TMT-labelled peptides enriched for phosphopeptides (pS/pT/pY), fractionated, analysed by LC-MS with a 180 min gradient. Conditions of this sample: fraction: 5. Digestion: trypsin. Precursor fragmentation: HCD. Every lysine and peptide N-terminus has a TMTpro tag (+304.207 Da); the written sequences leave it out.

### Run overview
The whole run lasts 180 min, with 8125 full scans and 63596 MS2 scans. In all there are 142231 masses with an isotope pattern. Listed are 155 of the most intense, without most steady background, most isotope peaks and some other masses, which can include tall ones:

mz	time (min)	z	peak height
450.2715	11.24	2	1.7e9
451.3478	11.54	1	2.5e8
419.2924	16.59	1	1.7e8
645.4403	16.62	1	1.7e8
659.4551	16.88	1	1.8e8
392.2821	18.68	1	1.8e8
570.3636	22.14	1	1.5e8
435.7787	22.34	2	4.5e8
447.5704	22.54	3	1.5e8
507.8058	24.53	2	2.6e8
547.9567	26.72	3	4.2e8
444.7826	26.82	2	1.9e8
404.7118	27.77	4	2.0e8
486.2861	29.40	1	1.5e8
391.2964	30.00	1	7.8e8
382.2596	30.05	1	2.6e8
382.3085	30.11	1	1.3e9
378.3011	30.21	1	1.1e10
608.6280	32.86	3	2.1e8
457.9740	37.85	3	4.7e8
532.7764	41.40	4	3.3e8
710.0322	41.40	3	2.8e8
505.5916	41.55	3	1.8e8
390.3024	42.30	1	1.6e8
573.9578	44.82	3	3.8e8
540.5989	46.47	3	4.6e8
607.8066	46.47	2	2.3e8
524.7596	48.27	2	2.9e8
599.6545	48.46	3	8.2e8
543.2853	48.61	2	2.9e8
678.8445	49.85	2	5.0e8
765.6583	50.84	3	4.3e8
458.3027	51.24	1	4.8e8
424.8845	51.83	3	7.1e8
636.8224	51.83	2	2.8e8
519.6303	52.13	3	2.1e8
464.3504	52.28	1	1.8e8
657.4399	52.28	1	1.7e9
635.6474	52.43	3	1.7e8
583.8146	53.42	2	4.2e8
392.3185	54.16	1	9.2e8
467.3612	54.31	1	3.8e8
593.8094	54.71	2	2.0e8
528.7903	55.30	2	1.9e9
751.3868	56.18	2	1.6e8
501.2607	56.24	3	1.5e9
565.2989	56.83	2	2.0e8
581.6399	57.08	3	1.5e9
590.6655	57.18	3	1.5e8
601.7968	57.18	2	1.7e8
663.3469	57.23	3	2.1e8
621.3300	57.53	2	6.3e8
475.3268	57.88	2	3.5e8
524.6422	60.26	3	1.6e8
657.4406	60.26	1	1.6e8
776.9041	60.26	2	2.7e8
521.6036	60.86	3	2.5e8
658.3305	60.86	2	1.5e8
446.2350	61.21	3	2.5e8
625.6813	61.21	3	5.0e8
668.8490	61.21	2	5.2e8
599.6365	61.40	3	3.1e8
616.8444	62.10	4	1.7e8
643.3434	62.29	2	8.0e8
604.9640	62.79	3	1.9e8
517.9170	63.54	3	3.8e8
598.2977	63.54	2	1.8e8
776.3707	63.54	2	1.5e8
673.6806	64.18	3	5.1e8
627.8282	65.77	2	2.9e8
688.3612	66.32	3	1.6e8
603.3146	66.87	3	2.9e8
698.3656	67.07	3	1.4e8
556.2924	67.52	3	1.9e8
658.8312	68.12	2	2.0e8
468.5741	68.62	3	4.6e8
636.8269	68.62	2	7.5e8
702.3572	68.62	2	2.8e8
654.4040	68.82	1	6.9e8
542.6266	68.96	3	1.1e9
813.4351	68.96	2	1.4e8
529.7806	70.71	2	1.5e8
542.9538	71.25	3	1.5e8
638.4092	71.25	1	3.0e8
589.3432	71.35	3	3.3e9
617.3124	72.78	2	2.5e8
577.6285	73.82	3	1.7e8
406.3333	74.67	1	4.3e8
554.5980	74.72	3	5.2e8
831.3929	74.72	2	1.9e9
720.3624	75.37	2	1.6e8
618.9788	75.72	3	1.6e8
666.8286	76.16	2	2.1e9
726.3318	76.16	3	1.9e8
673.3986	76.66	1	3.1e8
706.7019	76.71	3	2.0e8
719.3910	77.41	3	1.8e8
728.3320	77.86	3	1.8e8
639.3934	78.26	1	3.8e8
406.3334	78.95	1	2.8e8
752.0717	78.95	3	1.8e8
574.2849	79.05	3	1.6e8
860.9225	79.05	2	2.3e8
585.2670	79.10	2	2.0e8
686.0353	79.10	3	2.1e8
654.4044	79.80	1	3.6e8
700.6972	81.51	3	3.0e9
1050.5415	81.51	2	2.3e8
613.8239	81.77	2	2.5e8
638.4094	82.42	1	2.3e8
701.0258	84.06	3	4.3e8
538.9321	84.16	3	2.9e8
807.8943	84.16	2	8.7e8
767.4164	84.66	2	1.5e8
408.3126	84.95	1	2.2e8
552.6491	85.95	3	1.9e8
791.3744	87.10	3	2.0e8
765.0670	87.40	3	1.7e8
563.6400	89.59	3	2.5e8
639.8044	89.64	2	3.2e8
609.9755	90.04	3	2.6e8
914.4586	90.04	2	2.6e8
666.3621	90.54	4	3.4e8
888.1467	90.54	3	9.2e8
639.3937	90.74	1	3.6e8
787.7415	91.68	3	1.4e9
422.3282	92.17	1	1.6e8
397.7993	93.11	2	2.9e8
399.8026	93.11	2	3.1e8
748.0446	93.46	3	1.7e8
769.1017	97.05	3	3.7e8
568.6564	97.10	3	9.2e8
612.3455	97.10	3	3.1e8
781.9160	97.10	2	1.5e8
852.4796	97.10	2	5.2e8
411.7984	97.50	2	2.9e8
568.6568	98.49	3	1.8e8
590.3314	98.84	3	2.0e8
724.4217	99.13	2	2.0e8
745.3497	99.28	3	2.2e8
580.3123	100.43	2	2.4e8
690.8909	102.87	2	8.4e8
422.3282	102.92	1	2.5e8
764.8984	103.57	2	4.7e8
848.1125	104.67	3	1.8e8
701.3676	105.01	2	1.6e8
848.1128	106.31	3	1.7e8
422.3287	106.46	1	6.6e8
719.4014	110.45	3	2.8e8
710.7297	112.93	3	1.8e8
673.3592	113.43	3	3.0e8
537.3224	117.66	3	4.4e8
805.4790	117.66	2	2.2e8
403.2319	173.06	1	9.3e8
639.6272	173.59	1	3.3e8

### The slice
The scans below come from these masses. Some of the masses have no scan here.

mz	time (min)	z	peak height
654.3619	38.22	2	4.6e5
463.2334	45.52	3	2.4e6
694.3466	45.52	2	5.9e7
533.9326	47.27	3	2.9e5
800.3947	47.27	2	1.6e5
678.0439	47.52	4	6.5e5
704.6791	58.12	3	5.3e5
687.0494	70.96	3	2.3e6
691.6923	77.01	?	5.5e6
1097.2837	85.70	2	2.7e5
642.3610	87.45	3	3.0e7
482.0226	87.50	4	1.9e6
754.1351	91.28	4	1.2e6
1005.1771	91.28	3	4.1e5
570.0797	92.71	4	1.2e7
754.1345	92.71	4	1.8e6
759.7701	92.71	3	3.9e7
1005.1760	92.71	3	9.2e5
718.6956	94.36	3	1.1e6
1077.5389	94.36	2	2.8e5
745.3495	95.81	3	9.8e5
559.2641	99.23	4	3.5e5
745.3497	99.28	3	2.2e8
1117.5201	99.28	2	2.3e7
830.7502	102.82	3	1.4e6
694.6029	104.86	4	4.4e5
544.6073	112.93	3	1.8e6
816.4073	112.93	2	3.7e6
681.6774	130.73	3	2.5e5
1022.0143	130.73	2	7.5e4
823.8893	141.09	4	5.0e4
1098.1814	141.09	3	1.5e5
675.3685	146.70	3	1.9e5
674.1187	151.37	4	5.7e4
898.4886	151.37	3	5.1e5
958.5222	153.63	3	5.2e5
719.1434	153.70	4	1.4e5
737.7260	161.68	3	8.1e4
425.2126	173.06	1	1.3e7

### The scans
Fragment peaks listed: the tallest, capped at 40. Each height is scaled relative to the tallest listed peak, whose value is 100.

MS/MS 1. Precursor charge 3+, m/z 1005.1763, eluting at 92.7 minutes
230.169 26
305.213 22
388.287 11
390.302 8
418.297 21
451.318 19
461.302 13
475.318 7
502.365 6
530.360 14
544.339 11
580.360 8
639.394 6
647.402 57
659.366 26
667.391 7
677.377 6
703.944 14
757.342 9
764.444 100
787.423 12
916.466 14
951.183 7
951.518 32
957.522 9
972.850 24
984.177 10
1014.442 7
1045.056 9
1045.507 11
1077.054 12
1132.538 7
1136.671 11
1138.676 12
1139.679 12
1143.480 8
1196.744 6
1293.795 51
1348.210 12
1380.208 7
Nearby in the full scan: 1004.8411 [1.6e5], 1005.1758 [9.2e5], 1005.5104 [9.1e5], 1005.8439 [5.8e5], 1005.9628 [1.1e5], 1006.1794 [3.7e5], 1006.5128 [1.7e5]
Top candidate: LGS[Phospho]DGAEESM[Oxidation]ETLPKPSEK 98%
Peak assignments: y1 = 451.318, y2 = 580.360, y3 = 667.391, y4 = 764.444, y5 = 1196.744, y6 = 1293.795, y6++ = 647.402, y7++ = 703.944, b1 = 418.297, b2 = 475.318, b4 = 757.342, b7 = 1014.442, b8 = 1143.480, b3-H3PO4 = 544.339, b4-H3PO4 = 659.366, b6-H3PO4 = 787.423, b7-H3PO4 = 916.466, b8-H3PO4 = 1045.507, b9-H3PO4 = 1132.538, a1 = 390.302, int. PK-CO = 502.365, int. PK = 530.360, cleaved tag = 305.213

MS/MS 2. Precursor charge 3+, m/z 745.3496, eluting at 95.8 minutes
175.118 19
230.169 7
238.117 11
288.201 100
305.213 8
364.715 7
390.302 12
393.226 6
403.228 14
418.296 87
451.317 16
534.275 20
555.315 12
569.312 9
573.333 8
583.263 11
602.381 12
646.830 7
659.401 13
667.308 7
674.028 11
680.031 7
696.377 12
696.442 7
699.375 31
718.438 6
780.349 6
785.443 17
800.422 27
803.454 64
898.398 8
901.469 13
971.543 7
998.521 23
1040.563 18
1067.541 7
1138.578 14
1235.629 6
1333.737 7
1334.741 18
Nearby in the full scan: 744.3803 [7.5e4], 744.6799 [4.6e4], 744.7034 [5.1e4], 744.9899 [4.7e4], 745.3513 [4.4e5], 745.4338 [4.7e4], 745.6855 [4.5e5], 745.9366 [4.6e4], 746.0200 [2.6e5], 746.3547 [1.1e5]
Top candidate: LPSGSGPAS[Phospho]PTTGS[Phospho]AVDIR 98%
Peak assignments: y1 = 175.118, y2 = 288.201, y3 = 403.228, y5 = 573.333, y8 = 898.398, b1 = 418.296, b3 = 602.381, b4 = 659.401, b6 = 803.454, b8 = 971.543, y7-H3PO4 = 699.375, y8-H3PO4 = 800.422, y9-H3PO4 = 901.469, y10-H3PO4 = 998.521, y11-H3PO4++ = 583.263, y13-H3PO4++ = 667.308, b6-H2O = 785.443, b9-H3PO4 = 1040.563, a1 = 390.302, cleaved tag = 305.213

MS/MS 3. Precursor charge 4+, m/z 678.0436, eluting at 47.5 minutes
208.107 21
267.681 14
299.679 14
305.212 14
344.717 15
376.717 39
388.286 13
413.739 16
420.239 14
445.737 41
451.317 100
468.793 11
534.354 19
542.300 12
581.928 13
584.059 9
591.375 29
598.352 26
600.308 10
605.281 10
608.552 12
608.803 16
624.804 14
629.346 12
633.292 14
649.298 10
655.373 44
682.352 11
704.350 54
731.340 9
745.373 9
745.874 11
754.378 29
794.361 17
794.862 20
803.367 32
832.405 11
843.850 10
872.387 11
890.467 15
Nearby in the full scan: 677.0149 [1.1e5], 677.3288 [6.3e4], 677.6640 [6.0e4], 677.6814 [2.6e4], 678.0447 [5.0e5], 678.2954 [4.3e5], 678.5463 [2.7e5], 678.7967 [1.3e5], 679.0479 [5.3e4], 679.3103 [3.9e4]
Top candidate: DGSGT[Phospho]PSRHS[Phospho]LSGSS[Phospho]PGM[Oxidation]K 25%; else DGSGT[Phospho]PS[Phospho]RHSLSGSS[Phospho]PGM[Oxidation]K 20%; else DGS[Phospho]GTPSRHS[Phospho]LSGSS[Phospho]PGM[Oxidation]K 5%; else DGS[Phospho]GTPS[Phospho]RHSLSGSS[Phospho]PGM[Oxidation]K 5%
These differ only in where the modification sits.
Peak assignments for the leading candidate: y1 = 451.317, y2 = 598.352, y2++ = 299.679, y3 = 655.373, y4++ = 376.717, b1 = 420.239, y2-CH4SO = 534.354, y2-CH4SO++ = 267.681, y3-CH4SO = 591.375, y4-CH4SO++ = 344.717, b5-H3PO4 = 704.350, b11-H3PO4++ = 731.340, b13-H3PO4++ = 803.367, cleaved tag = 305.212

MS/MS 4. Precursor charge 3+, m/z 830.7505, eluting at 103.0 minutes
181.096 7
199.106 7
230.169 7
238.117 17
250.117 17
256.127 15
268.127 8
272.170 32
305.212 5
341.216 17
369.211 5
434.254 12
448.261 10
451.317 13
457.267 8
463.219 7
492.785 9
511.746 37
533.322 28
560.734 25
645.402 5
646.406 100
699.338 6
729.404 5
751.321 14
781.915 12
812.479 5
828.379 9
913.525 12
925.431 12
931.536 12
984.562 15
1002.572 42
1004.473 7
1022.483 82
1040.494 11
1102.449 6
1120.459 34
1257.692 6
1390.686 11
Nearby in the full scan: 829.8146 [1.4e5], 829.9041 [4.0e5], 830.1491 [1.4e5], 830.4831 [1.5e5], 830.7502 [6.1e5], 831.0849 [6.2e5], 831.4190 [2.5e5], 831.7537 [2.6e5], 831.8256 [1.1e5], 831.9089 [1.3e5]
Top candidate: EVLPSTAPTGIPPETQES[Phospho]PR 90%; else EVLPSTAPTGIPPET[Phospho]QESPR 5%
These differ only in where the modification sits.
Peak assignments for the leading candidate: y2 = 272.170, y9 = 1120.459, y9++ = 560.734, b1 = 434.254, b2 = 533.322, b3 = 646.406, b6 = 931.536, b7 = 1002.572, b10 = 1257.692, y6-H3PO4 = 699.338, y7-H3PO4 = 828.379, y8-H3PO4 = 925.431, y8-H3PO4++ = 463.219, y9-H3PO4 = 1022.483, y9-H2O = 1102.449, y9-H3PO4++ = 511.746, y13-H3PO4 = 1390.686, b5-H2O = 812.479, b6-H2O = 913.525, b7-H2O = 984.562, int. PT-H2O = 181.096, int. PT = 199.106, int. PTG-H2O = 238.117, int. PTG = 256.127, int. PTGI = 369.211, cleaved tag = 305.212

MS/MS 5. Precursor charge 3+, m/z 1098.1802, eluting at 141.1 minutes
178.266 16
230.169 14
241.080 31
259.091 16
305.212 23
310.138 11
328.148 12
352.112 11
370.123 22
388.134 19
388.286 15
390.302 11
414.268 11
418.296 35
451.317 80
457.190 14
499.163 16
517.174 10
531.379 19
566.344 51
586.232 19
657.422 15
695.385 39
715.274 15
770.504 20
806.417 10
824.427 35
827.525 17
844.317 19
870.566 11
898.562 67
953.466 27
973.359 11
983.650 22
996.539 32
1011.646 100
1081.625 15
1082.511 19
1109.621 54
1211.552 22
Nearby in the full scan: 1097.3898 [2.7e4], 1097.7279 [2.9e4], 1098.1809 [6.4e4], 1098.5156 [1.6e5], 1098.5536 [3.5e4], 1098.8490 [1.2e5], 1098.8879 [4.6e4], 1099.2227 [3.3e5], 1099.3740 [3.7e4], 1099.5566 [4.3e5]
Top candidate: ILGS[Phospho]LGALPTEEEEEEEEEEEDK 98%
Peak assignments: y1 = 451.317, y2 = 566.344, y3 = 695.385, y4 = 824.427, y5 = 953.466, y6 = 1082.511, y7 = 1211.552, b1 = 418.296, b2 = 531.379, b7 = 996.539, b8 = 1109.621, y4-H2O = 806.417, b4-H3PO4 = 657.422, b5-H3PO4 = 770.504, b6-H3PO4 = 827.525, b7-H3PO4 = 898.562, b8-H3PO4 = 1011.646, a1 = 390.302, a8 = 1081.625, int. EE-H2O = 241.080, int. EE = 259.091, int. PTE-H2O = 310.138, int. PTE = 328.148, int. EEE-H2O = 370.123, int. EEE = 388.134, int. PTEE = 457.190, int. EEEE = 517.174, int. PTEEE = 586.232, int. PTEEEE = 715.274, cleaved tag = 305.212

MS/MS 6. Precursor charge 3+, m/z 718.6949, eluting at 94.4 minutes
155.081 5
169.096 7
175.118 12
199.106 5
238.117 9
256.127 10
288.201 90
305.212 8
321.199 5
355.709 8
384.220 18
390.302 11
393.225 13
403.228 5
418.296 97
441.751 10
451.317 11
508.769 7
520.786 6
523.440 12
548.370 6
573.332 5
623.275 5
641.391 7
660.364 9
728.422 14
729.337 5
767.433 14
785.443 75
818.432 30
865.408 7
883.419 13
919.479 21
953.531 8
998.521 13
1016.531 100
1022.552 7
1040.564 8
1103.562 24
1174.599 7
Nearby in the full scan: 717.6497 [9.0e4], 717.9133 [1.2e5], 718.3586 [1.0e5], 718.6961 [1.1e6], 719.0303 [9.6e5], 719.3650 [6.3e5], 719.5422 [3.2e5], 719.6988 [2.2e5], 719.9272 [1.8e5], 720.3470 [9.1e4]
Against scan 2, this peptide measures about 79.96 Da lighter. Shared peaks include that scan's b1, y1, y2, y3 and y5. Moved by the same mass: that scan's y8 to 818.432.
Top candidate: LPS[Phospho]GSGPASPTTGSAVDIR 90%
Peak assignments: y1 = 175.118, y2 = 288.201, y3 = 403.228, y5 = 573.332, y6 = 660.364, y8 = 818.432, y9 = 919.479, y10 = 1016.531, y10++ = 508.769, y11 = 1103.562, y12 = 1174.599, b1 = 418.296, b6 = 883.419, y10-H2O = 998.521, b4-H3PO4 = 641.391, b5-H3PO4 = 728.422, b6-H3PO4 = 785.443, b6-H2O = 865.408, b8-H3PO4 = 953.531, b9-H3PO4 = 1040.564, a1 = 390.302, int. GP = 155.081, int. PA = 169.096, int. PT = 199.106, int. PAS-H2O = 238.117, int. PAS = 256.127, cleaved tag = 305.212

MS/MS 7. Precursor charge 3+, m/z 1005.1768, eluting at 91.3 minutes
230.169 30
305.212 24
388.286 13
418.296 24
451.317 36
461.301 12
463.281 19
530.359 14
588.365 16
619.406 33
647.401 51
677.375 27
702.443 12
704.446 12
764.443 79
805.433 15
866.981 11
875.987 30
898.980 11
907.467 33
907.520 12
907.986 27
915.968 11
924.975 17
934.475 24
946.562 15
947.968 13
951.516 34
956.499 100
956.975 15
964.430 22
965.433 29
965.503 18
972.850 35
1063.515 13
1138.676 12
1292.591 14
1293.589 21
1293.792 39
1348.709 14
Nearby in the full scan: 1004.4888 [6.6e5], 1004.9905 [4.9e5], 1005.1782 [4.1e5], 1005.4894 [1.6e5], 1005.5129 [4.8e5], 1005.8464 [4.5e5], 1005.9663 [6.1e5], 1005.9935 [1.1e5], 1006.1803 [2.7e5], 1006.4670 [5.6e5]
Same precursor as scan 1. A modification may sit on another residue here, which would move the fragments between the two sites. The peaks in common include scan 1's b1, y1, y4, y6 and y6++.
Top candidate: LGSDGAEES[Phospho]M[Oxidation]ETLPKPSEK 50%; else LGSDGAEESM[Oxidation]ET[Phospho]LPKPSEK 40%
These differ only in where the modification sits.
Peak assignments for the leading candidate: y1 = 451.317, y4 = 764.443, y6 = 1293.792, y6++ = 647.401, b1 = 418.296, b4 = 677.375, b6 = 805.433, b7 = 934.475, b8 = 1063.515, cleaved tag = 305.212

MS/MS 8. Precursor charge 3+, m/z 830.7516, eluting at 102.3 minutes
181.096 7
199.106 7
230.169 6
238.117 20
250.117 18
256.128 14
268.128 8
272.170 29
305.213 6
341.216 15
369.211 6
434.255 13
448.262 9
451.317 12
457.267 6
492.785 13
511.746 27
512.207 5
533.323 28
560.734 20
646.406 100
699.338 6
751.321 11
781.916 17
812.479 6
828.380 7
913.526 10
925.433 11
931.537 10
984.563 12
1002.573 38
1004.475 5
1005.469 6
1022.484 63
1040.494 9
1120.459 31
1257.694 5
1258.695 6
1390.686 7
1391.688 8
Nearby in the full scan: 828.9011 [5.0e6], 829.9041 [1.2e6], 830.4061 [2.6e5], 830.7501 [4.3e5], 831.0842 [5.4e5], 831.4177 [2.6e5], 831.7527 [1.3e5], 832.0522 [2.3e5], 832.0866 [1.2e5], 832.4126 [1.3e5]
The same precursor as scan 4. Recurring here: that scan's b2, b3, b6, b7, b10, y2, y9 and y9++.
Top candidate: EVLPSTAPTGIPPETQES[Phospho]PR 90%
Peak assignments: y2 = 272.170, y8++ = 512.207, y9 = 1120.459, y9++ = 560.734, b1 = 434.255, b2 = 533.323, b3 = 646.406, b6 = 931.537, b7 = 1002.573, b10 = 1257.694, y6-H3PO4 = 699.338, y7-H3PO4 = 828.380, y8-H3PO4 = 925.433, y9-H3PO4 = 1022.484, y9-H3PO4++ = 511.746, y13-H3PO4 = 1390.686, b5-H2O = 812.479, b6-H2O = 913.526, b7-H2O = 984.563, int. PT-H2O = 181.096, int. PT = 199.106, int. PTG-H2O = 238.117, int. PTG = 256.128, int. PTGI = 369.211, cleaved tag = 305.213, b10 M+1 = 1258.695, y13-H3PO4 M+1 = 1391.688

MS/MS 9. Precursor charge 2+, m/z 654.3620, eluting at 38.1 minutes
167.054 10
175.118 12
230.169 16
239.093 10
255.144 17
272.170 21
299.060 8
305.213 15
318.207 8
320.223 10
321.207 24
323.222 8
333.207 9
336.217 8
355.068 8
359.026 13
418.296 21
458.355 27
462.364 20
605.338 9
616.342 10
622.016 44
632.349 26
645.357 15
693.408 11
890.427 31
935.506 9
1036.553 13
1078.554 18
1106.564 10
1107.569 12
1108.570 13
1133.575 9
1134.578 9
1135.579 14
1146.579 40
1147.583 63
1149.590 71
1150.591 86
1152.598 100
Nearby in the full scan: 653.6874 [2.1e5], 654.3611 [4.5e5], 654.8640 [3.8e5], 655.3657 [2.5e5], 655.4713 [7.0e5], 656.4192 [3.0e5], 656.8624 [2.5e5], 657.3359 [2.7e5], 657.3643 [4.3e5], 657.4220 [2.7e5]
Top candidate: LSSTGGQTPR 99%
Peak assignments: y1 = 175.118, y2 = 272.170, y9 = 890.427, b1 = 418.296, b4 = 693.408, b7 = 935.506, b8 = 1036.553, y2-NH3 = 255.144, precursor-H2O++ = 645.357, cleaved tag = 305.213

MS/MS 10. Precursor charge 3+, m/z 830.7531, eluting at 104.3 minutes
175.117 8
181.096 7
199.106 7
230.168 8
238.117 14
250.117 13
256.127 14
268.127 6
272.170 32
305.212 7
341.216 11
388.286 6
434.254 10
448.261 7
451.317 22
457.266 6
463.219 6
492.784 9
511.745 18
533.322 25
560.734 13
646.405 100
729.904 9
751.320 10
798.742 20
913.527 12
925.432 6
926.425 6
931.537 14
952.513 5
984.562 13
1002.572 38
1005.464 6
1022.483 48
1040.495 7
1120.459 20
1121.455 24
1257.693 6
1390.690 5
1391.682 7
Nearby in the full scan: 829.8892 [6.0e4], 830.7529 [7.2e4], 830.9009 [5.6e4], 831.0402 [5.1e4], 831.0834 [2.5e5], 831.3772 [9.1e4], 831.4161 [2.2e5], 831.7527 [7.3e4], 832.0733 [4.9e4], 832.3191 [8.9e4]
Same precursor as scan 8, but 2 min later. The peaks in common include that scan's b2, b3, b6, b7, b10, y2, y9 and y9++.
Top candidate: EVLPSTAPTGIPPETQES[Phospho]PR 90%; else EVLPSTAPTGIPPET[Phospho]QESPR 10%
These differ only in where the modification sits.
Peak assignments for the leading candidate: y1 = 175.117, y2 = 272.170, y9 = 1120.459, y9++ = 560.734, b1 = 434.254, b2 = 533.322, b3 = 646.405, b6 = 931.537, b7 = 1002.572, b10 = 1257.693, y8-H3PO4 = 925.432, y8-H3PO4++ = 463.219, y9-H3PO4 = 1022.483, y9-H3PO4++ = 511.745, y13-H3PO4 = 1390.690, b6-H2O = 913.527, b7-H2O = 984.562, int. PT-H2O = 181.096, int. PT = 199.106, int. PTG-H2O = 238.117, int. PTG = 256.127, cleaved tag = 305.212, y9 M+1 = 1121.455, y13-H3PO4 M+1 = 1391.682

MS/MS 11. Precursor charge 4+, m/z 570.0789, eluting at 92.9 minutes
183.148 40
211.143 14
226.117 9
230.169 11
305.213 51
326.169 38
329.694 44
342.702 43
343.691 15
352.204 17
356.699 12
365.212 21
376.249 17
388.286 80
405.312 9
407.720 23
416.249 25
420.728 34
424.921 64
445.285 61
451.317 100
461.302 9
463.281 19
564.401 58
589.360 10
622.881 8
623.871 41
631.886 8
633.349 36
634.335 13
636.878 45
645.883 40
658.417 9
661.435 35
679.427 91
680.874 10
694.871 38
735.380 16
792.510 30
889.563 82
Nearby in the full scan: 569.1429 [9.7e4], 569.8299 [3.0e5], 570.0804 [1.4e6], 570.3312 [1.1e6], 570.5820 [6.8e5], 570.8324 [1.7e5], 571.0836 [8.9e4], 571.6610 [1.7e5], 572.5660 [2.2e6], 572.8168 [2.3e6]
Top candidate: ASTS[Phospho]PQKPLDLK 70%; else AST[Phospho]SPQKPLDLK 25%
These differ only in where the modification sits.
Peak assignments for the leading candidate: y1 = 451.317, y2 = 564.401, y3 = 679.427, y4 = 792.510, y5 = 889.563, y5++ = 445.285, y6++ = 661.435, b1 = 376.249, b2 = 463.281, b7++ = 694.871, b4-H3PO4 = 633.349, b7-H3PO4++ = 645.883, int. PL-CO = 183.148, int. PL = 211.143, int. PQ = 226.117, int. PLD = 326.169, int. PQK = 658.417, cleaved tag = 305.213

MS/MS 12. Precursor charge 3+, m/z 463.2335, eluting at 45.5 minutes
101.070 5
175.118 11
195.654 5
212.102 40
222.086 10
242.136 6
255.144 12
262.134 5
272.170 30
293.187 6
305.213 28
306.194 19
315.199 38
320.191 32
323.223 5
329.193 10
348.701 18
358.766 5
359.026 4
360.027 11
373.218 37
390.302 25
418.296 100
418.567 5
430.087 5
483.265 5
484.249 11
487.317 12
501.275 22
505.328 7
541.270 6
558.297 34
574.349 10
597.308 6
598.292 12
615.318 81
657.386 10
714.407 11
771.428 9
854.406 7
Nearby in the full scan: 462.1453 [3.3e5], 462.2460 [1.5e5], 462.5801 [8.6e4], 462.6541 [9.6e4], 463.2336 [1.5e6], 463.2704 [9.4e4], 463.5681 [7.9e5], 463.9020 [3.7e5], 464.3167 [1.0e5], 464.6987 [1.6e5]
Relative to scan 9, the neutral mass is about 79.97 Da heavier. Shared peaks include scan 9's b1, y1 and y2.
Top candidate: LSS[Phospho]TGGQTPR 80%; else LSST[Phospho]GGQTPR 15%
These differ only in where the modification sits.
Peak assignments for the leading candidate: y1 = 175.118, y2 = 272.170, y3 = 373.218, y4 = 501.275, y5 = 558.297, y6 = 615.318, b1 = 418.296, b2 = 505.328, y2-NH3 = 255.144, y4-H2O = 483.265, y4-NH3 = 484.249, y4-H2O++ = 242.136, y5-NH3 = 541.270, y6-H2O = 597.308, y6-NH3 = 598.292, b2-H2O = 487.317, b3-H3PO4 = 574.349, a1 = 390.302, imm(Q) = 101.070, cleaved tag = 305.213

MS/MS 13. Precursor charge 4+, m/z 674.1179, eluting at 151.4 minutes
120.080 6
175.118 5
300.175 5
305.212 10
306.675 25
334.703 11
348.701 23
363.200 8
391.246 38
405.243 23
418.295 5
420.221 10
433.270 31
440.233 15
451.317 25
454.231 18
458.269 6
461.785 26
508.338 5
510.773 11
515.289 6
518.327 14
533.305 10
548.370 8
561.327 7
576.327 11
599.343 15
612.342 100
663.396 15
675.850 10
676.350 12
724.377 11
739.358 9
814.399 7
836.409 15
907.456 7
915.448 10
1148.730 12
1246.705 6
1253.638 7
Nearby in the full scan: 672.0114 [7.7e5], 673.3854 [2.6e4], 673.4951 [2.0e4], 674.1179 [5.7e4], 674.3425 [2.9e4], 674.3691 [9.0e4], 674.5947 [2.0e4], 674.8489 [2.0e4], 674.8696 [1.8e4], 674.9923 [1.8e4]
Top candidate: QPS[Phospho]PLLLLPPPAGLTSDPGPSVR 95%
Peak assignments: y1 = 175.118, y4 = 458.269, y5 = 515.289, y6 = 612.342, y6++ = 306.675, y8 = 814.399, y9 = 915.448, y13 = 1253.638, y14++ = 675.850, y15++ = 724.377, b1 = 433.270, b5 = 907.456, b8 = 1246.705, b3-H3PO4 = 599.343, b8-H3PO4 = 1148.730, int. PPPA = 363.200, int. PPPAG = 420.221, int. PPPAGL = 533.305, cleaved tag = 305.212, y14++ M+1 = 676.350

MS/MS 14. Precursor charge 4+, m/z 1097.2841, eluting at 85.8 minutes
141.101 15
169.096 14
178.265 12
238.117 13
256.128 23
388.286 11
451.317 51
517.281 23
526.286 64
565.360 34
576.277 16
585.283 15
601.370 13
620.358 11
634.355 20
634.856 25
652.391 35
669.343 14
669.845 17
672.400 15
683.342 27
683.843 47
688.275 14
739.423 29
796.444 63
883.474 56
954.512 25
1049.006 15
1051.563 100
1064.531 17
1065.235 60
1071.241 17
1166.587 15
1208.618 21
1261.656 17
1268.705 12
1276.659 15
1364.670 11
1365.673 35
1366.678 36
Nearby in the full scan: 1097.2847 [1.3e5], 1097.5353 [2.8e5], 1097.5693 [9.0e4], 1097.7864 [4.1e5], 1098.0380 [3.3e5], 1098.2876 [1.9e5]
Top candidate: RASAGPSAS[Phospho]PVPSAPSS[Phospho]PRPAAALPASESTDPASGSSNK 30%; else RASAGPSAS[Phospho]PVPSAPSSPRPAAALPAS[Phospho]ESTDPASGSSNK 10%; else RASAGPSAS[Phospho]PVPSAPSSPRPAAALPASES[Phospho]TDPASGSSNK 10%; else RAS[Phospho]AGPSASPVPSAPSS[Phospho]PRPAAALPASESTDPASGSSNK 10%
These differ only in where the modification sits.
Peak assignments for the leading candidate: y1 = 451.317, y2 = 565.360, y3 = 652.391, y4 = 739.423, y5 = 796.444, y6 = 883.474, y7 = 954.512, y8 = 1051.563, y8++ = 526.286, y9 = 1166.587, b9++ = 585.283, b11 = 1365.673, b11++ = 683.342, y8-H2O++ = 517.281, b3-H2O = 601.370, b9-H2O++ = 576.277, b11-H3PO4++ = 634.355, int. AP-CO = 141.101, int. AP = 169.096, int. PSA-H2O = 238.117, int. PSA = 256.128, b11-H3PO4++ M+1 = 634.856, b11 M+1 = 1366.678

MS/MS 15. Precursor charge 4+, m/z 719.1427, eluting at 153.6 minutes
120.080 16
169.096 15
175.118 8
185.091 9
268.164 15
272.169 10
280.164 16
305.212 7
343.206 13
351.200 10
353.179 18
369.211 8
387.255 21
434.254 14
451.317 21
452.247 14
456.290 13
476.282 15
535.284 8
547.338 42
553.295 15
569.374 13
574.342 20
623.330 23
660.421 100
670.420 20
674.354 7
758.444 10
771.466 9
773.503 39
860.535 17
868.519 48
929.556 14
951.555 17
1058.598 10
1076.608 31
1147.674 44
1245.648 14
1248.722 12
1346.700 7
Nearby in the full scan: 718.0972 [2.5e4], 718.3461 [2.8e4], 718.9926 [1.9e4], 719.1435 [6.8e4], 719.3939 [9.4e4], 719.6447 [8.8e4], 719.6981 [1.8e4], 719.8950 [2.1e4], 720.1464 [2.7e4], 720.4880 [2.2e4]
Top candidate: ELILSSEPSPAVTPVT[Phospho]PTTLIAPR 99%
Peak assignments: y1 = 175.118, y2 = 272.169, y3 = 343.206, y4 = 456.290, y5 = 569.374, y6 = 670.420, y7 = 771.466, y8 = 868.519, y11 = 1245.648, y11++ = 623.330, y12 = 1346.700, b1 = 434.254, b2 = 547.338, b3 = 660.421, b4 = 773.503, b5 = 860.535, b7 = 1076.608, y9-H3PO4 = 951.555, y9-H3PO4++ = 476.282, y11-H3PO4 = 1147.674, y11-H3PO4++ = 574.342, y12-H3PO4 = 1248.722, y15-H3PO4++ = 758.444, b6-H2O = 929.556, b7-H2O = 1058.598, int. PA = 169.096, int. PS = 185.091, int. PAV = 268.164, int. PSPA = 353.179, int. PAVT = 369.211, int. PSPAV = 452.247, int. PSPAVT = 553.295, cleaved tag = 305.212

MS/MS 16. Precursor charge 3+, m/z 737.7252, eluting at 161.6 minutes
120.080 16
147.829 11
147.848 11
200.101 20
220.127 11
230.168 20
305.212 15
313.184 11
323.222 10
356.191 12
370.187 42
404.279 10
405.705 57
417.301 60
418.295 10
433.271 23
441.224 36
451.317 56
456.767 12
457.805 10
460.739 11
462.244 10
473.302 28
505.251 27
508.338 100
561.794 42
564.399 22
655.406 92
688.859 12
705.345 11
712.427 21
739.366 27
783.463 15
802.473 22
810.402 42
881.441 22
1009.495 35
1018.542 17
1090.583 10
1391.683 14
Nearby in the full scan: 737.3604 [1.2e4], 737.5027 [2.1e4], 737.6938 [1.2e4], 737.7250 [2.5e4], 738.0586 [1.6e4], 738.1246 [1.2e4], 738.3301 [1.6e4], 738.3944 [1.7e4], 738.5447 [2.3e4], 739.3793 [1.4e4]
Top candidate: VS[Phospho]PAAAQLADTFFGK 99%
Peak assignments: y1 = 451.317, y2 = 508.338, y3 = 655.406, y4 = 802.473, y6 = 1018.542, b1 = 404.279, b4 = 739.366, b5 = 810.402, b6 = 881.441, b7 = 1009.495, b2-H3PO4 = 473.302, b5-H3PO4 = 712.427, b6-H3PO4 = 783.463, b11-H2O = 1391.683, int. AQ = 200.101, int. AQL = 313.184, imm(F) = 120.080, cleaved tag = 305.212

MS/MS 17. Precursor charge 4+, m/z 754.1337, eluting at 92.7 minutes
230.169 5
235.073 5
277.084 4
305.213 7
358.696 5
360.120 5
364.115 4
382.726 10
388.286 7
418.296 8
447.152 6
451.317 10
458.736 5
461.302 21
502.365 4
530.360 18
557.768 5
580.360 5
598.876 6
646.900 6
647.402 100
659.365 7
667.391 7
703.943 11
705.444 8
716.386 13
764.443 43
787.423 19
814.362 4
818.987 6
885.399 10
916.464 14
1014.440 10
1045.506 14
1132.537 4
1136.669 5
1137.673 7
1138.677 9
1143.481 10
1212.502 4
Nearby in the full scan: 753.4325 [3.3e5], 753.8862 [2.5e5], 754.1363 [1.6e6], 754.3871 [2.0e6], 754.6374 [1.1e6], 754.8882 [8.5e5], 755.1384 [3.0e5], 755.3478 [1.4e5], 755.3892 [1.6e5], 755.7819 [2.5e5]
Same neutral mass as scan 1, in a different charge state and at about the same time. Shared peaks include that scan's b7, b8, y1, y2, y3, y4, y6++ and y7++.
Top candidate: LGS[Phospho]DGAEESM[Oxidation]ETLPKPSEK 95%
Peak assignments: y1 = 451.317, y2 = 580.360, y3 = 667.391, y4 = 764.443, y4++ = 382.726, y5++ = 598.876, y6++ = 647.402, y7++ = 703.943, y9++ = 818.987, b1 = 418.296, b5 = 814.362, b6 = 885.399, b7 = 1014.440, b8 = 1143.481, b4-H3PO4 = 659.365, b5-H3PO4 = 716.386, b6-H3PO4 = 787.423, b7-H3PO4 = 916.464, b8-H3PO4 = 1045.506, b9-H3PO4 = 1132.537, b9-H2O = 1212.502, int. SM[Oxidation] = 235.073, int. M[Oxidation]E = 277.084, int. ESM[Oxidation] = 364.115, int. PK-CO = 502.365, int. PK = 530.360, cleaved tag = 305.213

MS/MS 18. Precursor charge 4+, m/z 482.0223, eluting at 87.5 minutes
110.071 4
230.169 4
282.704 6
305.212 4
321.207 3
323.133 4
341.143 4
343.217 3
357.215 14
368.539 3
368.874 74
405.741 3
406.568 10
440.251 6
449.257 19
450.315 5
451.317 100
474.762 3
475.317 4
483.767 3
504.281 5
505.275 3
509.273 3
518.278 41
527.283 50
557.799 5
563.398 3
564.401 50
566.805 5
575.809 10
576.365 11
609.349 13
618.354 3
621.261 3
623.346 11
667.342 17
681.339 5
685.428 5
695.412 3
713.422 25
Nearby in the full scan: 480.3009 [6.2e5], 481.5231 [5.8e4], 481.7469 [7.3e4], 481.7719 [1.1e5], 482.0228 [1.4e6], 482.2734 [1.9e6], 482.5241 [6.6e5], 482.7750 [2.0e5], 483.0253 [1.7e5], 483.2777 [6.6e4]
Top candidate: GLTHPSSS[Phospho]PLLK 40%; else GLTHPSS[Phospho]SPLLK 35%; else GLTHPS[Phospho]SSPLLK 25%
These differ only in where the modification sits.
Peak assignments for the leading candidate: y1 = 451.317, y2 = 564.401, y2++ = 282.704, b2 = 475.317, b3 = 576.365, b4 = 713.422, b4++ = 357.215, b5++ = 405.741, b6++ = 449.257, b10++ = 681.339, b4-H2O = 695.412, b6-H2O++ = 440.251, b7-H2O++ = 483.767, b8-H3PO4++ = 527.283, b9-H3PO4++ = 575.809, a4 = 685.428, imm(H) = 110.071, cleaved tag = 305.212

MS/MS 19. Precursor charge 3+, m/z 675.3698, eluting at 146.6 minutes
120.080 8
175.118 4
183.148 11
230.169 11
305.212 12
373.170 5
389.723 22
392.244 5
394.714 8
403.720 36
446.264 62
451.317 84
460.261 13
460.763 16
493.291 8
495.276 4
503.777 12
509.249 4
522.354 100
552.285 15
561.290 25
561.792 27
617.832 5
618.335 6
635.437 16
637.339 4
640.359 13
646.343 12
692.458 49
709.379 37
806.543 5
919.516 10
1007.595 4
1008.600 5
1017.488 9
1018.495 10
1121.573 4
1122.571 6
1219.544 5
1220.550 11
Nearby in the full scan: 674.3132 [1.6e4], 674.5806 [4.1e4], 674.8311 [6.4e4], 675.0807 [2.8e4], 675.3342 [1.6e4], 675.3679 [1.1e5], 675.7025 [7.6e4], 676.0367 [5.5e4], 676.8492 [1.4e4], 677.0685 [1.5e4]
Top candidate: STFS[Phospho]PISDLGLAK 90%; else STFS[Phospho]PISDIGLAK 5%
Mass alone cannot separate the I and L versions.
Peak assignments for the leading candidate: y1 = 451.317, y2 = 522.354, y3 = 635.437, y4 = 692.458, y7 = 1007.595, b1 = 392.244, b2 = 493.291, b3 = 640.359, b6 = 1017.488, b8 = 1219.544, b4-H3PO4 = 709.379, b6-H3PO4 = 919.516, b8-H3PO4 = 1121.573, int. SDLG = 373.170, imm(F) = 120.080, cleaved tag = 305.212, y7 M+1 = 1008.600, b6 M+1 = 1018.495

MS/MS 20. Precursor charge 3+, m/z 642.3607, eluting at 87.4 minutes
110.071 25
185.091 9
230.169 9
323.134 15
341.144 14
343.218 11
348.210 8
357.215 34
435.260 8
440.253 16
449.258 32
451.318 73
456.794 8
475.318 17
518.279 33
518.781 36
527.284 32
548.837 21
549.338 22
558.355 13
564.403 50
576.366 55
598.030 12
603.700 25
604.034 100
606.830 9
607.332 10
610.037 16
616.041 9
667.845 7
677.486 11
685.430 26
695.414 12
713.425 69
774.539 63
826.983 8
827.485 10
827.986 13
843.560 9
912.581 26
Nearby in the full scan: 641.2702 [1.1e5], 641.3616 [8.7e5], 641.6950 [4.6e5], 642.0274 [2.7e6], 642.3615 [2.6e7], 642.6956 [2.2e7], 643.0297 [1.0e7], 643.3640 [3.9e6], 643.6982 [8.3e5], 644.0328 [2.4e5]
Top candidate: GLTHPSSS[Phospho]PLLK 75%; else GLTHPS[Phospho]SSPLLK 10%; else GLTHPSS[Phospho]SPLLK 10%
These differ only in where the modification sits.
Peak assignments for the leading candidate: y1 = 451.318, y2 = 564.403, y3 = 677.486, y4 = 774.539, y8++ = 606.830, b2 = 475.318, b3 = 576.366, b4 = 713.425, b4++ = 357.215, b6++ = 449.258, y5-H3PO4 = 843.560, b3-H2O = 558.355, b4-H2O = 695.414, b4-H2O++ = 348.210, b6-H2O++ = 440.253, b8-H3PO4++ = 527.284, a4 = 685.430, int. PS = 185.091, imm(H) = 110.071, y8++ M+1 = 607.332

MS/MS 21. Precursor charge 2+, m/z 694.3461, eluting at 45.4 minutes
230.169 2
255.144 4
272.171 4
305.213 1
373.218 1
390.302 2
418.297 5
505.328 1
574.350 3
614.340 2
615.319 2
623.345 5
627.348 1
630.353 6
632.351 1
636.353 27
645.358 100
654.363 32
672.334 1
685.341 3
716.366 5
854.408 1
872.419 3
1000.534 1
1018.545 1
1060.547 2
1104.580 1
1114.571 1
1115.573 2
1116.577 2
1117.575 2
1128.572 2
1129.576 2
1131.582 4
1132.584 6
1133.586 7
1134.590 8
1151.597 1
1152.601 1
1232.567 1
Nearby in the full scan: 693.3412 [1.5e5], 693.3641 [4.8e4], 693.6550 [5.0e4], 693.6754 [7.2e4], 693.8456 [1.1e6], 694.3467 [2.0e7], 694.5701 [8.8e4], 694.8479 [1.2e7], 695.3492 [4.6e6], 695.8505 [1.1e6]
Top candidate: LSS[Phospho]TGGQTPR 98%
Peak assignments: y2 = 272.171, y3 = 373.218, y6 = 615.319, y7 = 716.366, b1 = 418.297, b2 = 505.328, y2-NH3 = 255.144, y9-H3PO4 = 872.419, b3-H3PO4 = 574.350, b8-H3PO4 = 1018.545, a1 = 390.302, precursor-H3PO4++ = 645.358, precursor-H2O++ = 685.341, cleaved tag = 305.213

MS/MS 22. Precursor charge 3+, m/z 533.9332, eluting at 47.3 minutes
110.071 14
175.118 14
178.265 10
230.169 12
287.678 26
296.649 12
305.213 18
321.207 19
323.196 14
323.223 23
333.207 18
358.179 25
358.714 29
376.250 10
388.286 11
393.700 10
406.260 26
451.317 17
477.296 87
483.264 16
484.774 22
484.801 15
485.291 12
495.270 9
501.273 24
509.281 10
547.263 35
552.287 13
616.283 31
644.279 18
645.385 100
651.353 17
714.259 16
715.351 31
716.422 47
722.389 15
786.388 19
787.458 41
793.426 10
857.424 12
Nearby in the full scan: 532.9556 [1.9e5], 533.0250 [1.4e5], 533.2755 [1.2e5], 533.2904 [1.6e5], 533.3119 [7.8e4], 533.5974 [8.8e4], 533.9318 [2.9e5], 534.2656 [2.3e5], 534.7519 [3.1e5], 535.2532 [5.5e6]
Top candidate: TAPAAAVS[Phospho]PM[Oxidation]QR 99%
Peak assignments: y1 = 175.118, y4 = 547.263, y5 = 714.259, b1 = 406.260, b2 = 477.296, b4 = 645.385, b5 = 716.422, b6 = 787.458, y4-CH4SO = 483.264, y5-H3PO4 = 616.283, y6-H3PO4 = 715.351, y6-H3PO4++ = 358.179, y7-H3PO4 = 786.388, y7-H3PO4++ = 393.700, y8-H3PO4 = 857.424, precursor-H3PO4+++ = 501.273, cleaved tag = 305.213

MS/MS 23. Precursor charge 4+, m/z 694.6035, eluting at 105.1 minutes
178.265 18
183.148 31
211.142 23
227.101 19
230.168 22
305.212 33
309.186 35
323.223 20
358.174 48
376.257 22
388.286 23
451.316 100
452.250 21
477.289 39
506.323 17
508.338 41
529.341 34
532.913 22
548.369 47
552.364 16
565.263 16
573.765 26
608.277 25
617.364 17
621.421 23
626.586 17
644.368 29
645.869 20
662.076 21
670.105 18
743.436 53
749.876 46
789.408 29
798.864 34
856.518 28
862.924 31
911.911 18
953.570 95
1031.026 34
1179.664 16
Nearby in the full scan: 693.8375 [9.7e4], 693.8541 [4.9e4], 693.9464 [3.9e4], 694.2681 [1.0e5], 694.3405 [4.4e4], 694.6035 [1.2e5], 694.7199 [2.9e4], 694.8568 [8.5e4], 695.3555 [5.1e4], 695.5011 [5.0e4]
Top candidate: SRS[Phospho]PPDRDATEPEPLVDQLIR 85%; else S[Phospho]RSPPDRDATEPEPLVDQLIR 5%
These differ only in where the modification sits.
Peak assignments for the leading candidate: y4 = 529.341, y5 = 644.368, y6 = 743.436, y7 = 856.518, y8 = 953.570, y8++ = 477.289, y10 = 1179.664, y18++ = 1031.026, b3++ = 358.174, b11++ = 798.864, b11+++ = 532.913, b12+++ = 565.263, b13++ = 911.911, b13+++ = 608.277, y14-H2O++ = 789.408, b3-H3PO4 = 617.364, b3-H3PO4++ = 309.186, b11-H3PO4++ = 749.876, b13-H3PO4++ = 862.924, precursor-H3PO4++++ = 670.105, int. PL-CO = 183.148, int. PL = 211.142, int. EP = 227.101, cleaved tag = 305.212

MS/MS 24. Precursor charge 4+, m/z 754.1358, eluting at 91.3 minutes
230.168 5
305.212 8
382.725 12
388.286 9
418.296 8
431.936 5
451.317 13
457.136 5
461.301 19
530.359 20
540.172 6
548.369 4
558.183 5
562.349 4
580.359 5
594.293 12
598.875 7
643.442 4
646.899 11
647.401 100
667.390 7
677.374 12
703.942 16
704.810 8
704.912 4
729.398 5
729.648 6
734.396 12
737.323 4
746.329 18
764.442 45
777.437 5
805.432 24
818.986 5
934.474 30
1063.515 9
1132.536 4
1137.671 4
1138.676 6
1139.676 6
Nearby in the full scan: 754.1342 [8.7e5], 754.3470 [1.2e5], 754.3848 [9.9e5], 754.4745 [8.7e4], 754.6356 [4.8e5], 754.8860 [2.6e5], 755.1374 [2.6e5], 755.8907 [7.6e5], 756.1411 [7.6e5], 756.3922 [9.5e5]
The same neutral mass as scan 1, in a different charge state. A modification may sit on another residue here, which would move the fragments between the two sites. The peaks in common include scan 1's b1, y1, y2, y3, y4, y6++ and y7++.
Top candidate: LGSDGAEES[Phospho]M[Oxidation]ETLPKPSEK 95%
Peak assignments: y1 = 451.317, y2 = 580.359, y3 = 667.390, y4 = 764.442, y4++ = 382.725, y5++ = 598.875, y6++ = 647.401, y6+++ = 431.936, y7++ = 703.942, y9++ = 818.986, b1 = 418.296, b3 = 562.349, b4 = 677.374, b5 = 734.396, b6 = 805.432, b7 = 934.474, b8 = 1063.515, b9-H3PO4 = 1132.536, a6 = 777.437, int. PK = 530.359, int. LPK = 643.442, cleaved tag = 305.212

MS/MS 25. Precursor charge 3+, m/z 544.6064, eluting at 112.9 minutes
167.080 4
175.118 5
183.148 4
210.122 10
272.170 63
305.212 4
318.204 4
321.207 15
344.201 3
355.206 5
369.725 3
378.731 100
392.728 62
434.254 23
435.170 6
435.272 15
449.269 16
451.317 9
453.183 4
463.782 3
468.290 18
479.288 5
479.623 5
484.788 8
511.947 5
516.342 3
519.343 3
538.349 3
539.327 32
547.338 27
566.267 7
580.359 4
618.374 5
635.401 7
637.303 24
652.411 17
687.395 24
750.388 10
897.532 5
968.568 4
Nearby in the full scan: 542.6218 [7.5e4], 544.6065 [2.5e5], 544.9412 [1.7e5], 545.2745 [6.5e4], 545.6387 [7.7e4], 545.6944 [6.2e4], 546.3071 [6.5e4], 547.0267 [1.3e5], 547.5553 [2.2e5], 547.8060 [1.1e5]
Top candidate: ELAS[Phospho]PLALT[Phospho]PR 98%
Peak assignments: y1 = 175.118, y2 = 272.170, y3 = 453.183, y4 = 566.267, y5 = 637.303, y6 = 750.388, b1 = 434.254, b2 = 547.338, b3 = 618.374, y3-H3PO4 = 355.206, y3-H2O = 435.170, y4-H3PO4 = 468.290, y5-H3PO4 = 539.327, y6-H3PO4 = 652.411, b4-H3PO4 = 687.395, b6-H3PO4 = 897.532, b7-H3PO4 = 968.568, a2 = 519.343, precursor-H3PO4+++ = 511.947, cleaved tag = 305.212

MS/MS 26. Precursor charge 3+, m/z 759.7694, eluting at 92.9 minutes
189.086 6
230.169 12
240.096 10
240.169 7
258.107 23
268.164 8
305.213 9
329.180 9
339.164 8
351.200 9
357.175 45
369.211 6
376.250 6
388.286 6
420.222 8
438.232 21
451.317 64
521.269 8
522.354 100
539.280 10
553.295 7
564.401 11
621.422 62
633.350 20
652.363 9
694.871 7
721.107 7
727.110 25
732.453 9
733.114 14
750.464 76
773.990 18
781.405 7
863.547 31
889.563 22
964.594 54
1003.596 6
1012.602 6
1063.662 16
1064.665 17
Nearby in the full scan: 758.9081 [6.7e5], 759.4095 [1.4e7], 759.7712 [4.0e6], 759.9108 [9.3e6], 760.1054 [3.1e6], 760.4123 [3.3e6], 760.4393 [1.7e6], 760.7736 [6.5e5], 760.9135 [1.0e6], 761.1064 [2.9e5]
Top candidate: ASTS[Phospho]PQKPLDLK 55%; else AS[Phospho]TSPQKPLDLK 15%; else AST[Phospho]SPQKPLDLK 5%
These differ only in where the modification sits.
Peak assignments for the leading candidate: y1 = 451.317, y2 = 564.401, y5 = 889.563, y8++ = 773.990, b1 = 376.250, b7++ = 694.871, b4-H3PO4 = 633.350, precursor-H3PO4+++ = 727.110, cleaved tag = 305.213

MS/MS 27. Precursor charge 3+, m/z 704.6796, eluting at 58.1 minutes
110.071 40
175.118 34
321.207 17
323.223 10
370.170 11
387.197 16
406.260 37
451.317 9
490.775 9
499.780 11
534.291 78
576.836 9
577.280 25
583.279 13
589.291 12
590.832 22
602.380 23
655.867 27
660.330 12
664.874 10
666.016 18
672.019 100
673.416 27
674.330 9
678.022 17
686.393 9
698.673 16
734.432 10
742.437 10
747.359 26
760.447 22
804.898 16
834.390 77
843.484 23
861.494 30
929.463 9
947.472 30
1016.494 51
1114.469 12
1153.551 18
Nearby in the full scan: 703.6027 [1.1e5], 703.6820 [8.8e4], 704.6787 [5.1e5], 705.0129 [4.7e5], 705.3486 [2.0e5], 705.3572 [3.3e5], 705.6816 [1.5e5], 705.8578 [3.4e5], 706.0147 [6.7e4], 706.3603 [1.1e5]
Top candidate: TPVASTHS[Phospho]ISSATTPDR 99%
Peak assignments: y1 = 175.118, y3 = 387.197, y5 = 589.291, y6 = 660.330, y7 = 747.359, y8 = 834.390, y9 = 947.472, y10 = 1114.469, b1 = 406.260, b3 = 602.380, b4 = 673.416, b5 = 760.447, b6 = 861.494, b7++ = 499.780, b8++ = 583.279, y3-NH3 = 370.170, y9-H2O = 929.463, y10-H3PO4 = 1016.494, y11-H3PO4 = 1153.551, y11-H3PO4++ = 577.280, y16-H3PO4++ = 804.898, b5-H2O = 742.437, b6-H2O = 843.484, b7-H2O++ = 490.775, b8-H3PO4++ = 534.291, b9-H3PO4++ = 590.832, b10-H2O++ = 674.330, precursor-H3PO4+++ = 672.019, precursor-H2O+++ = 698.673, imm(H) = 110.071

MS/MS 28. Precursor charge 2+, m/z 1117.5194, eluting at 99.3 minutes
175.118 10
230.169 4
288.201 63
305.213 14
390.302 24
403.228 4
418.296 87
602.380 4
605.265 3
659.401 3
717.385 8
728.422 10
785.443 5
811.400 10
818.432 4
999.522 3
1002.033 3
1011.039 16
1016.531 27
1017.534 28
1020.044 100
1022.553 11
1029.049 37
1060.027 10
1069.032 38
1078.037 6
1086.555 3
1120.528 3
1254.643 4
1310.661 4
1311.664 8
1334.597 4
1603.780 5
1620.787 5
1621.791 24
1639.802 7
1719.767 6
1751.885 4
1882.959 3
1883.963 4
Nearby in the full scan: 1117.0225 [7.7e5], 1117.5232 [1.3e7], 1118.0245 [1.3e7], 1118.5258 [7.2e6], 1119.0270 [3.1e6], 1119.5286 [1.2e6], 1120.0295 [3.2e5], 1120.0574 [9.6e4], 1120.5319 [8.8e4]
Same neutral mass as scan 2, at another charge, but 3 min later. A modification may sit on another residue here, which would move the fragments between the two sites. The peaks in common include that scan's b1, b3, b4, y1, y2 and y3.
Top candidate: LPSGS[Phospho]GPAS[Phospho]PTTGSAVDIR 99%
Peak assignments: y1 = 175.118, y2 = 288.201, y3 = 403.228, y7 = 717.385, y8 = 818.432, y10 = 1016.531, b1 = 418.296, b3 = 602.380, b4 = 659.401, y13-NH3 = 1334.597, y14-H3PO4 = 1310.661, b5-H3PO4 = 728.422, b6-H3PO4 = 785.443, b9-H3PO4 = 1120.528, a1 = 390.302, cleaved tag = 305.213, y10 M+1 = 1017.534

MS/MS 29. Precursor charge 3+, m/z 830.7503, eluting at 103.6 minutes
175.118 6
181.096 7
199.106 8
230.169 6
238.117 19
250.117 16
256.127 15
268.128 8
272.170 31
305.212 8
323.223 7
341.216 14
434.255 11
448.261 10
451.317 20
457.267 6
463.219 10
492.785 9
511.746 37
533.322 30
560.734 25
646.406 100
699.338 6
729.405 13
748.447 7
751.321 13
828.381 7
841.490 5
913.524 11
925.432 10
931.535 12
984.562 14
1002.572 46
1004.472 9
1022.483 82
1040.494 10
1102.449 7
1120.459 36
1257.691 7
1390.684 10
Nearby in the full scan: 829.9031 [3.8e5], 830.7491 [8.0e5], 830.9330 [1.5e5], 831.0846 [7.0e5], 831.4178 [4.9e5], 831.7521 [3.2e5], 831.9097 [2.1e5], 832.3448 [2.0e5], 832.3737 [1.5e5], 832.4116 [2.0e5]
Same precursor as scan 4. The peaks in common include scan 4's b2, b3, b6, b7, b10, y2, y9 and y9++.
Top candidate: EVLPSTAPTGIPPETQES[Phospho]PR 90%; else EVLPSTAPTGIPPET[Phospho]QESPR 5%
These differ only in where the modification sits.
Peak assignments for the leading candidate: y1 = 175.118, y2 = 272.170, y9 = 1120.459, y9++ = 560.734, b1 = 434.255, b2 = 533.322, b3 = 646.406, b6 = 931.535, b7 = 1002.572, b10 = 1257.691, y6-H3PO4 = 699.338, y7-H3PO4 = 828.381, y8-H3PO4 = 925.432, y8-H3PO4++ = 463.219, y9-H3PO4 = 1022.483, y9-H2O = 1102.449, y9-H3PO4++ = 511.746, y13-H3PO4 = 1390.684, b6-H2O = 913.524, b7-H2O = 984.562, int. PT-H2O = 181.096, int. PT = 199.106, int. PTG-H2O = 238.117, int. PTG = 256.127, cleaved tag = 305.212

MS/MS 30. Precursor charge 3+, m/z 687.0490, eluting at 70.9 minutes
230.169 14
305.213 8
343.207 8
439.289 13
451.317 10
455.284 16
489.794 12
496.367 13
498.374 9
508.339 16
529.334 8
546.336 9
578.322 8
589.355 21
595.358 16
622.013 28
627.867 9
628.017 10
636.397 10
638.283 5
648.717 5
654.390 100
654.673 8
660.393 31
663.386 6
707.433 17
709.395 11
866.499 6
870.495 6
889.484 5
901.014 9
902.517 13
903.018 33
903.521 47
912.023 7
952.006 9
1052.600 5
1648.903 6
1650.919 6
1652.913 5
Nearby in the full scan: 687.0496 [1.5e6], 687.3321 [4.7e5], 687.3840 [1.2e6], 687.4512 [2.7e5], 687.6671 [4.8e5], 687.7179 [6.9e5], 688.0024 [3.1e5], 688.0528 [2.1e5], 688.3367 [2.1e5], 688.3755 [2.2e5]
Top candidate: GKDS[Phospho]LYAQGK 99%
Peak assignments: y1 = 451.317, y2 = 508.339, y3 = 636.397, y4 = 707.433, y5 = 870.495, b3++ = 455.284, y7-H3PO4 = 1052.600, b4-H3PO4++ = 489.794, b5-H3PO4++ = 546.336, b6-H3PO4++ = 627.867, b7-H3PO4++ = 663.386, precursor-H3PO4+++ = 654.390, cleaved tag = 305.213

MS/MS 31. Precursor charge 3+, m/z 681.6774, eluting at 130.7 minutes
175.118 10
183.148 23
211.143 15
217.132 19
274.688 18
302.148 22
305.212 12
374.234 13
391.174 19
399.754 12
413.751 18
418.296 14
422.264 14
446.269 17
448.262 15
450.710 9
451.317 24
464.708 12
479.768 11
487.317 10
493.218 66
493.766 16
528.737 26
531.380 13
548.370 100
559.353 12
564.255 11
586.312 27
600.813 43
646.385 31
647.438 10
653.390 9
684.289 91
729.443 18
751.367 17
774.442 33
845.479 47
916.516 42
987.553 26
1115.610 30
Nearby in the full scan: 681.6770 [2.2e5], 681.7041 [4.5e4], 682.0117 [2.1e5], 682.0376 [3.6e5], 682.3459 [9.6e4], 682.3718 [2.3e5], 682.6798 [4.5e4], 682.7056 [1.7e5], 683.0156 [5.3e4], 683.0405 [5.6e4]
Top candidate: S[Phospho]PDPFGAAAAQSLSLAR 99%
Peak assignments: y1 = 175.118, y4 = 446.269, y5 = 559.353, y6 = 646.385, y7 = 774.442, y8 = 845.479, y9 = 916.516, y10 = 987.553, y12 = 1115.610, b3 = 684.289, b3-H3PO4 = 586.312, int. PFG = 302.148, cleaved tag = 305.212

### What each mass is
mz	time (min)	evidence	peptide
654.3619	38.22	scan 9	LSSTGGQTPR
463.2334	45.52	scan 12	LSS[Phospho]TGGQTPR (site uncertain)
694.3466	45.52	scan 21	LSS[Phospho]TGGQTPR
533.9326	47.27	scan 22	TAPAAAVS[Phospho]PM[Oxidation]QR
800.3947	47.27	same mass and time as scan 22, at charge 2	TAPAAAVS[Phospho]PM[Oxidation]QR
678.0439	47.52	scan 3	DGSGT[Phospho]PSRHS[Phospho]LSGSS[Phospho]PGM[Oxidation]K (only a guess)
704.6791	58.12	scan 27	TPVASTHS[Phospho]ISSATTPDR
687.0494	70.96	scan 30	GKDS[Phospho]LYAQGK
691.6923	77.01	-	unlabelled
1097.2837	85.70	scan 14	RASAGPSAS[Phospho]PVPSAPSS[Phospho]PRPAAALPASESTDPASGSSNK (only a guess)
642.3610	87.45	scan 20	GLTHPSSS[Phospho]PLLK (site uncertain)
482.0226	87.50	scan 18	GLTHPSSS[Phospho]PLLK (site uncertain)
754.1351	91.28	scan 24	LGSDGAEES[Phospho]M[Oxidation]ETLPKPSEK
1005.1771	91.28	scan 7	LGSDGAEES[Phospho]M[Oxidation]ETLPKPSEK (site uncertain)
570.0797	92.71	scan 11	ASTS[Phospho]PQKPLDLK (site uncertain)
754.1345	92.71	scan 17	LGS[Phospho]DGAEESM[Oxidation]ETLPKPSEK
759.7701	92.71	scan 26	ASTS[Phospho]PQKPLDLK (uncertain)
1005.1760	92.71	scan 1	LGS[Phospho]DGAEESM[Oxidation]ETLPKPSEK
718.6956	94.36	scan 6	LPS[Phospho]GSGPASPTTGSAVDIR
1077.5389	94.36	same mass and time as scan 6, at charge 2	LPS[Phospho]GSGPASPTTGSAVDIR
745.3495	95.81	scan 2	LPSGSGPAS[Phospho]PTTGS[Phospho]AVDIR
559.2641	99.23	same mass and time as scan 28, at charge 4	LPSGS[Phospho]GPAS[Phospho]PTTGSAVDIR
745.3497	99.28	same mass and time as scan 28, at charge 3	LPSGS[Phospho]GPAS[Phospho]PTTGSAVDIR
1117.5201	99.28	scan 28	LPSGS[Phospho]GPAS[Phospho]PTTGSAVDIR
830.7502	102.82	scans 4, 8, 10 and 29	EVLPSTAPTGIPPETQES[Phospho]PR (site uncertain)
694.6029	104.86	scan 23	SRS[Phospho]PPDRDATEPEPLVDQLIR (site uncertain)
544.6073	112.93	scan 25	ELAS[Phospho]PLALT[Phospho]PR
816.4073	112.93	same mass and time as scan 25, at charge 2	ELAS[Phospho]PLALT[Phospho]PR
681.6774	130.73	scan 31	S[Phospho]PDPFGAAAAQSLSLAR
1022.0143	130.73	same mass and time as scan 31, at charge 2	S[Phospho]PDPFGAAAAQSLSLAR
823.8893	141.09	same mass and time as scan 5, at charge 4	ILGS[Phospho]LGALPTEEEEEEEEEEEDK
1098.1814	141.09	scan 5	ILGS[Phospho]LGALPTEEEEEEEEEEEDK
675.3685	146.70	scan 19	STFS[Phospho]PISDLGLAK
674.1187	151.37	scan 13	QPS[Phospho]PLLLLPPPAGLTSDPGPSVR
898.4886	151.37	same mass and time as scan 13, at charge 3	QPS[Phospho]PLLLLPPPAGLTSDPGPSVR
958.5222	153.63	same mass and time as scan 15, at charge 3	ELILSSEPSPAVTPVT[Phospho]PTTLIAPR
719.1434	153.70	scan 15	ELILSSEPSPAVTPVT[Phospho]PTTLIAPR
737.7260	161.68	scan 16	VS[Phospho]PAAAQLADTFFGK
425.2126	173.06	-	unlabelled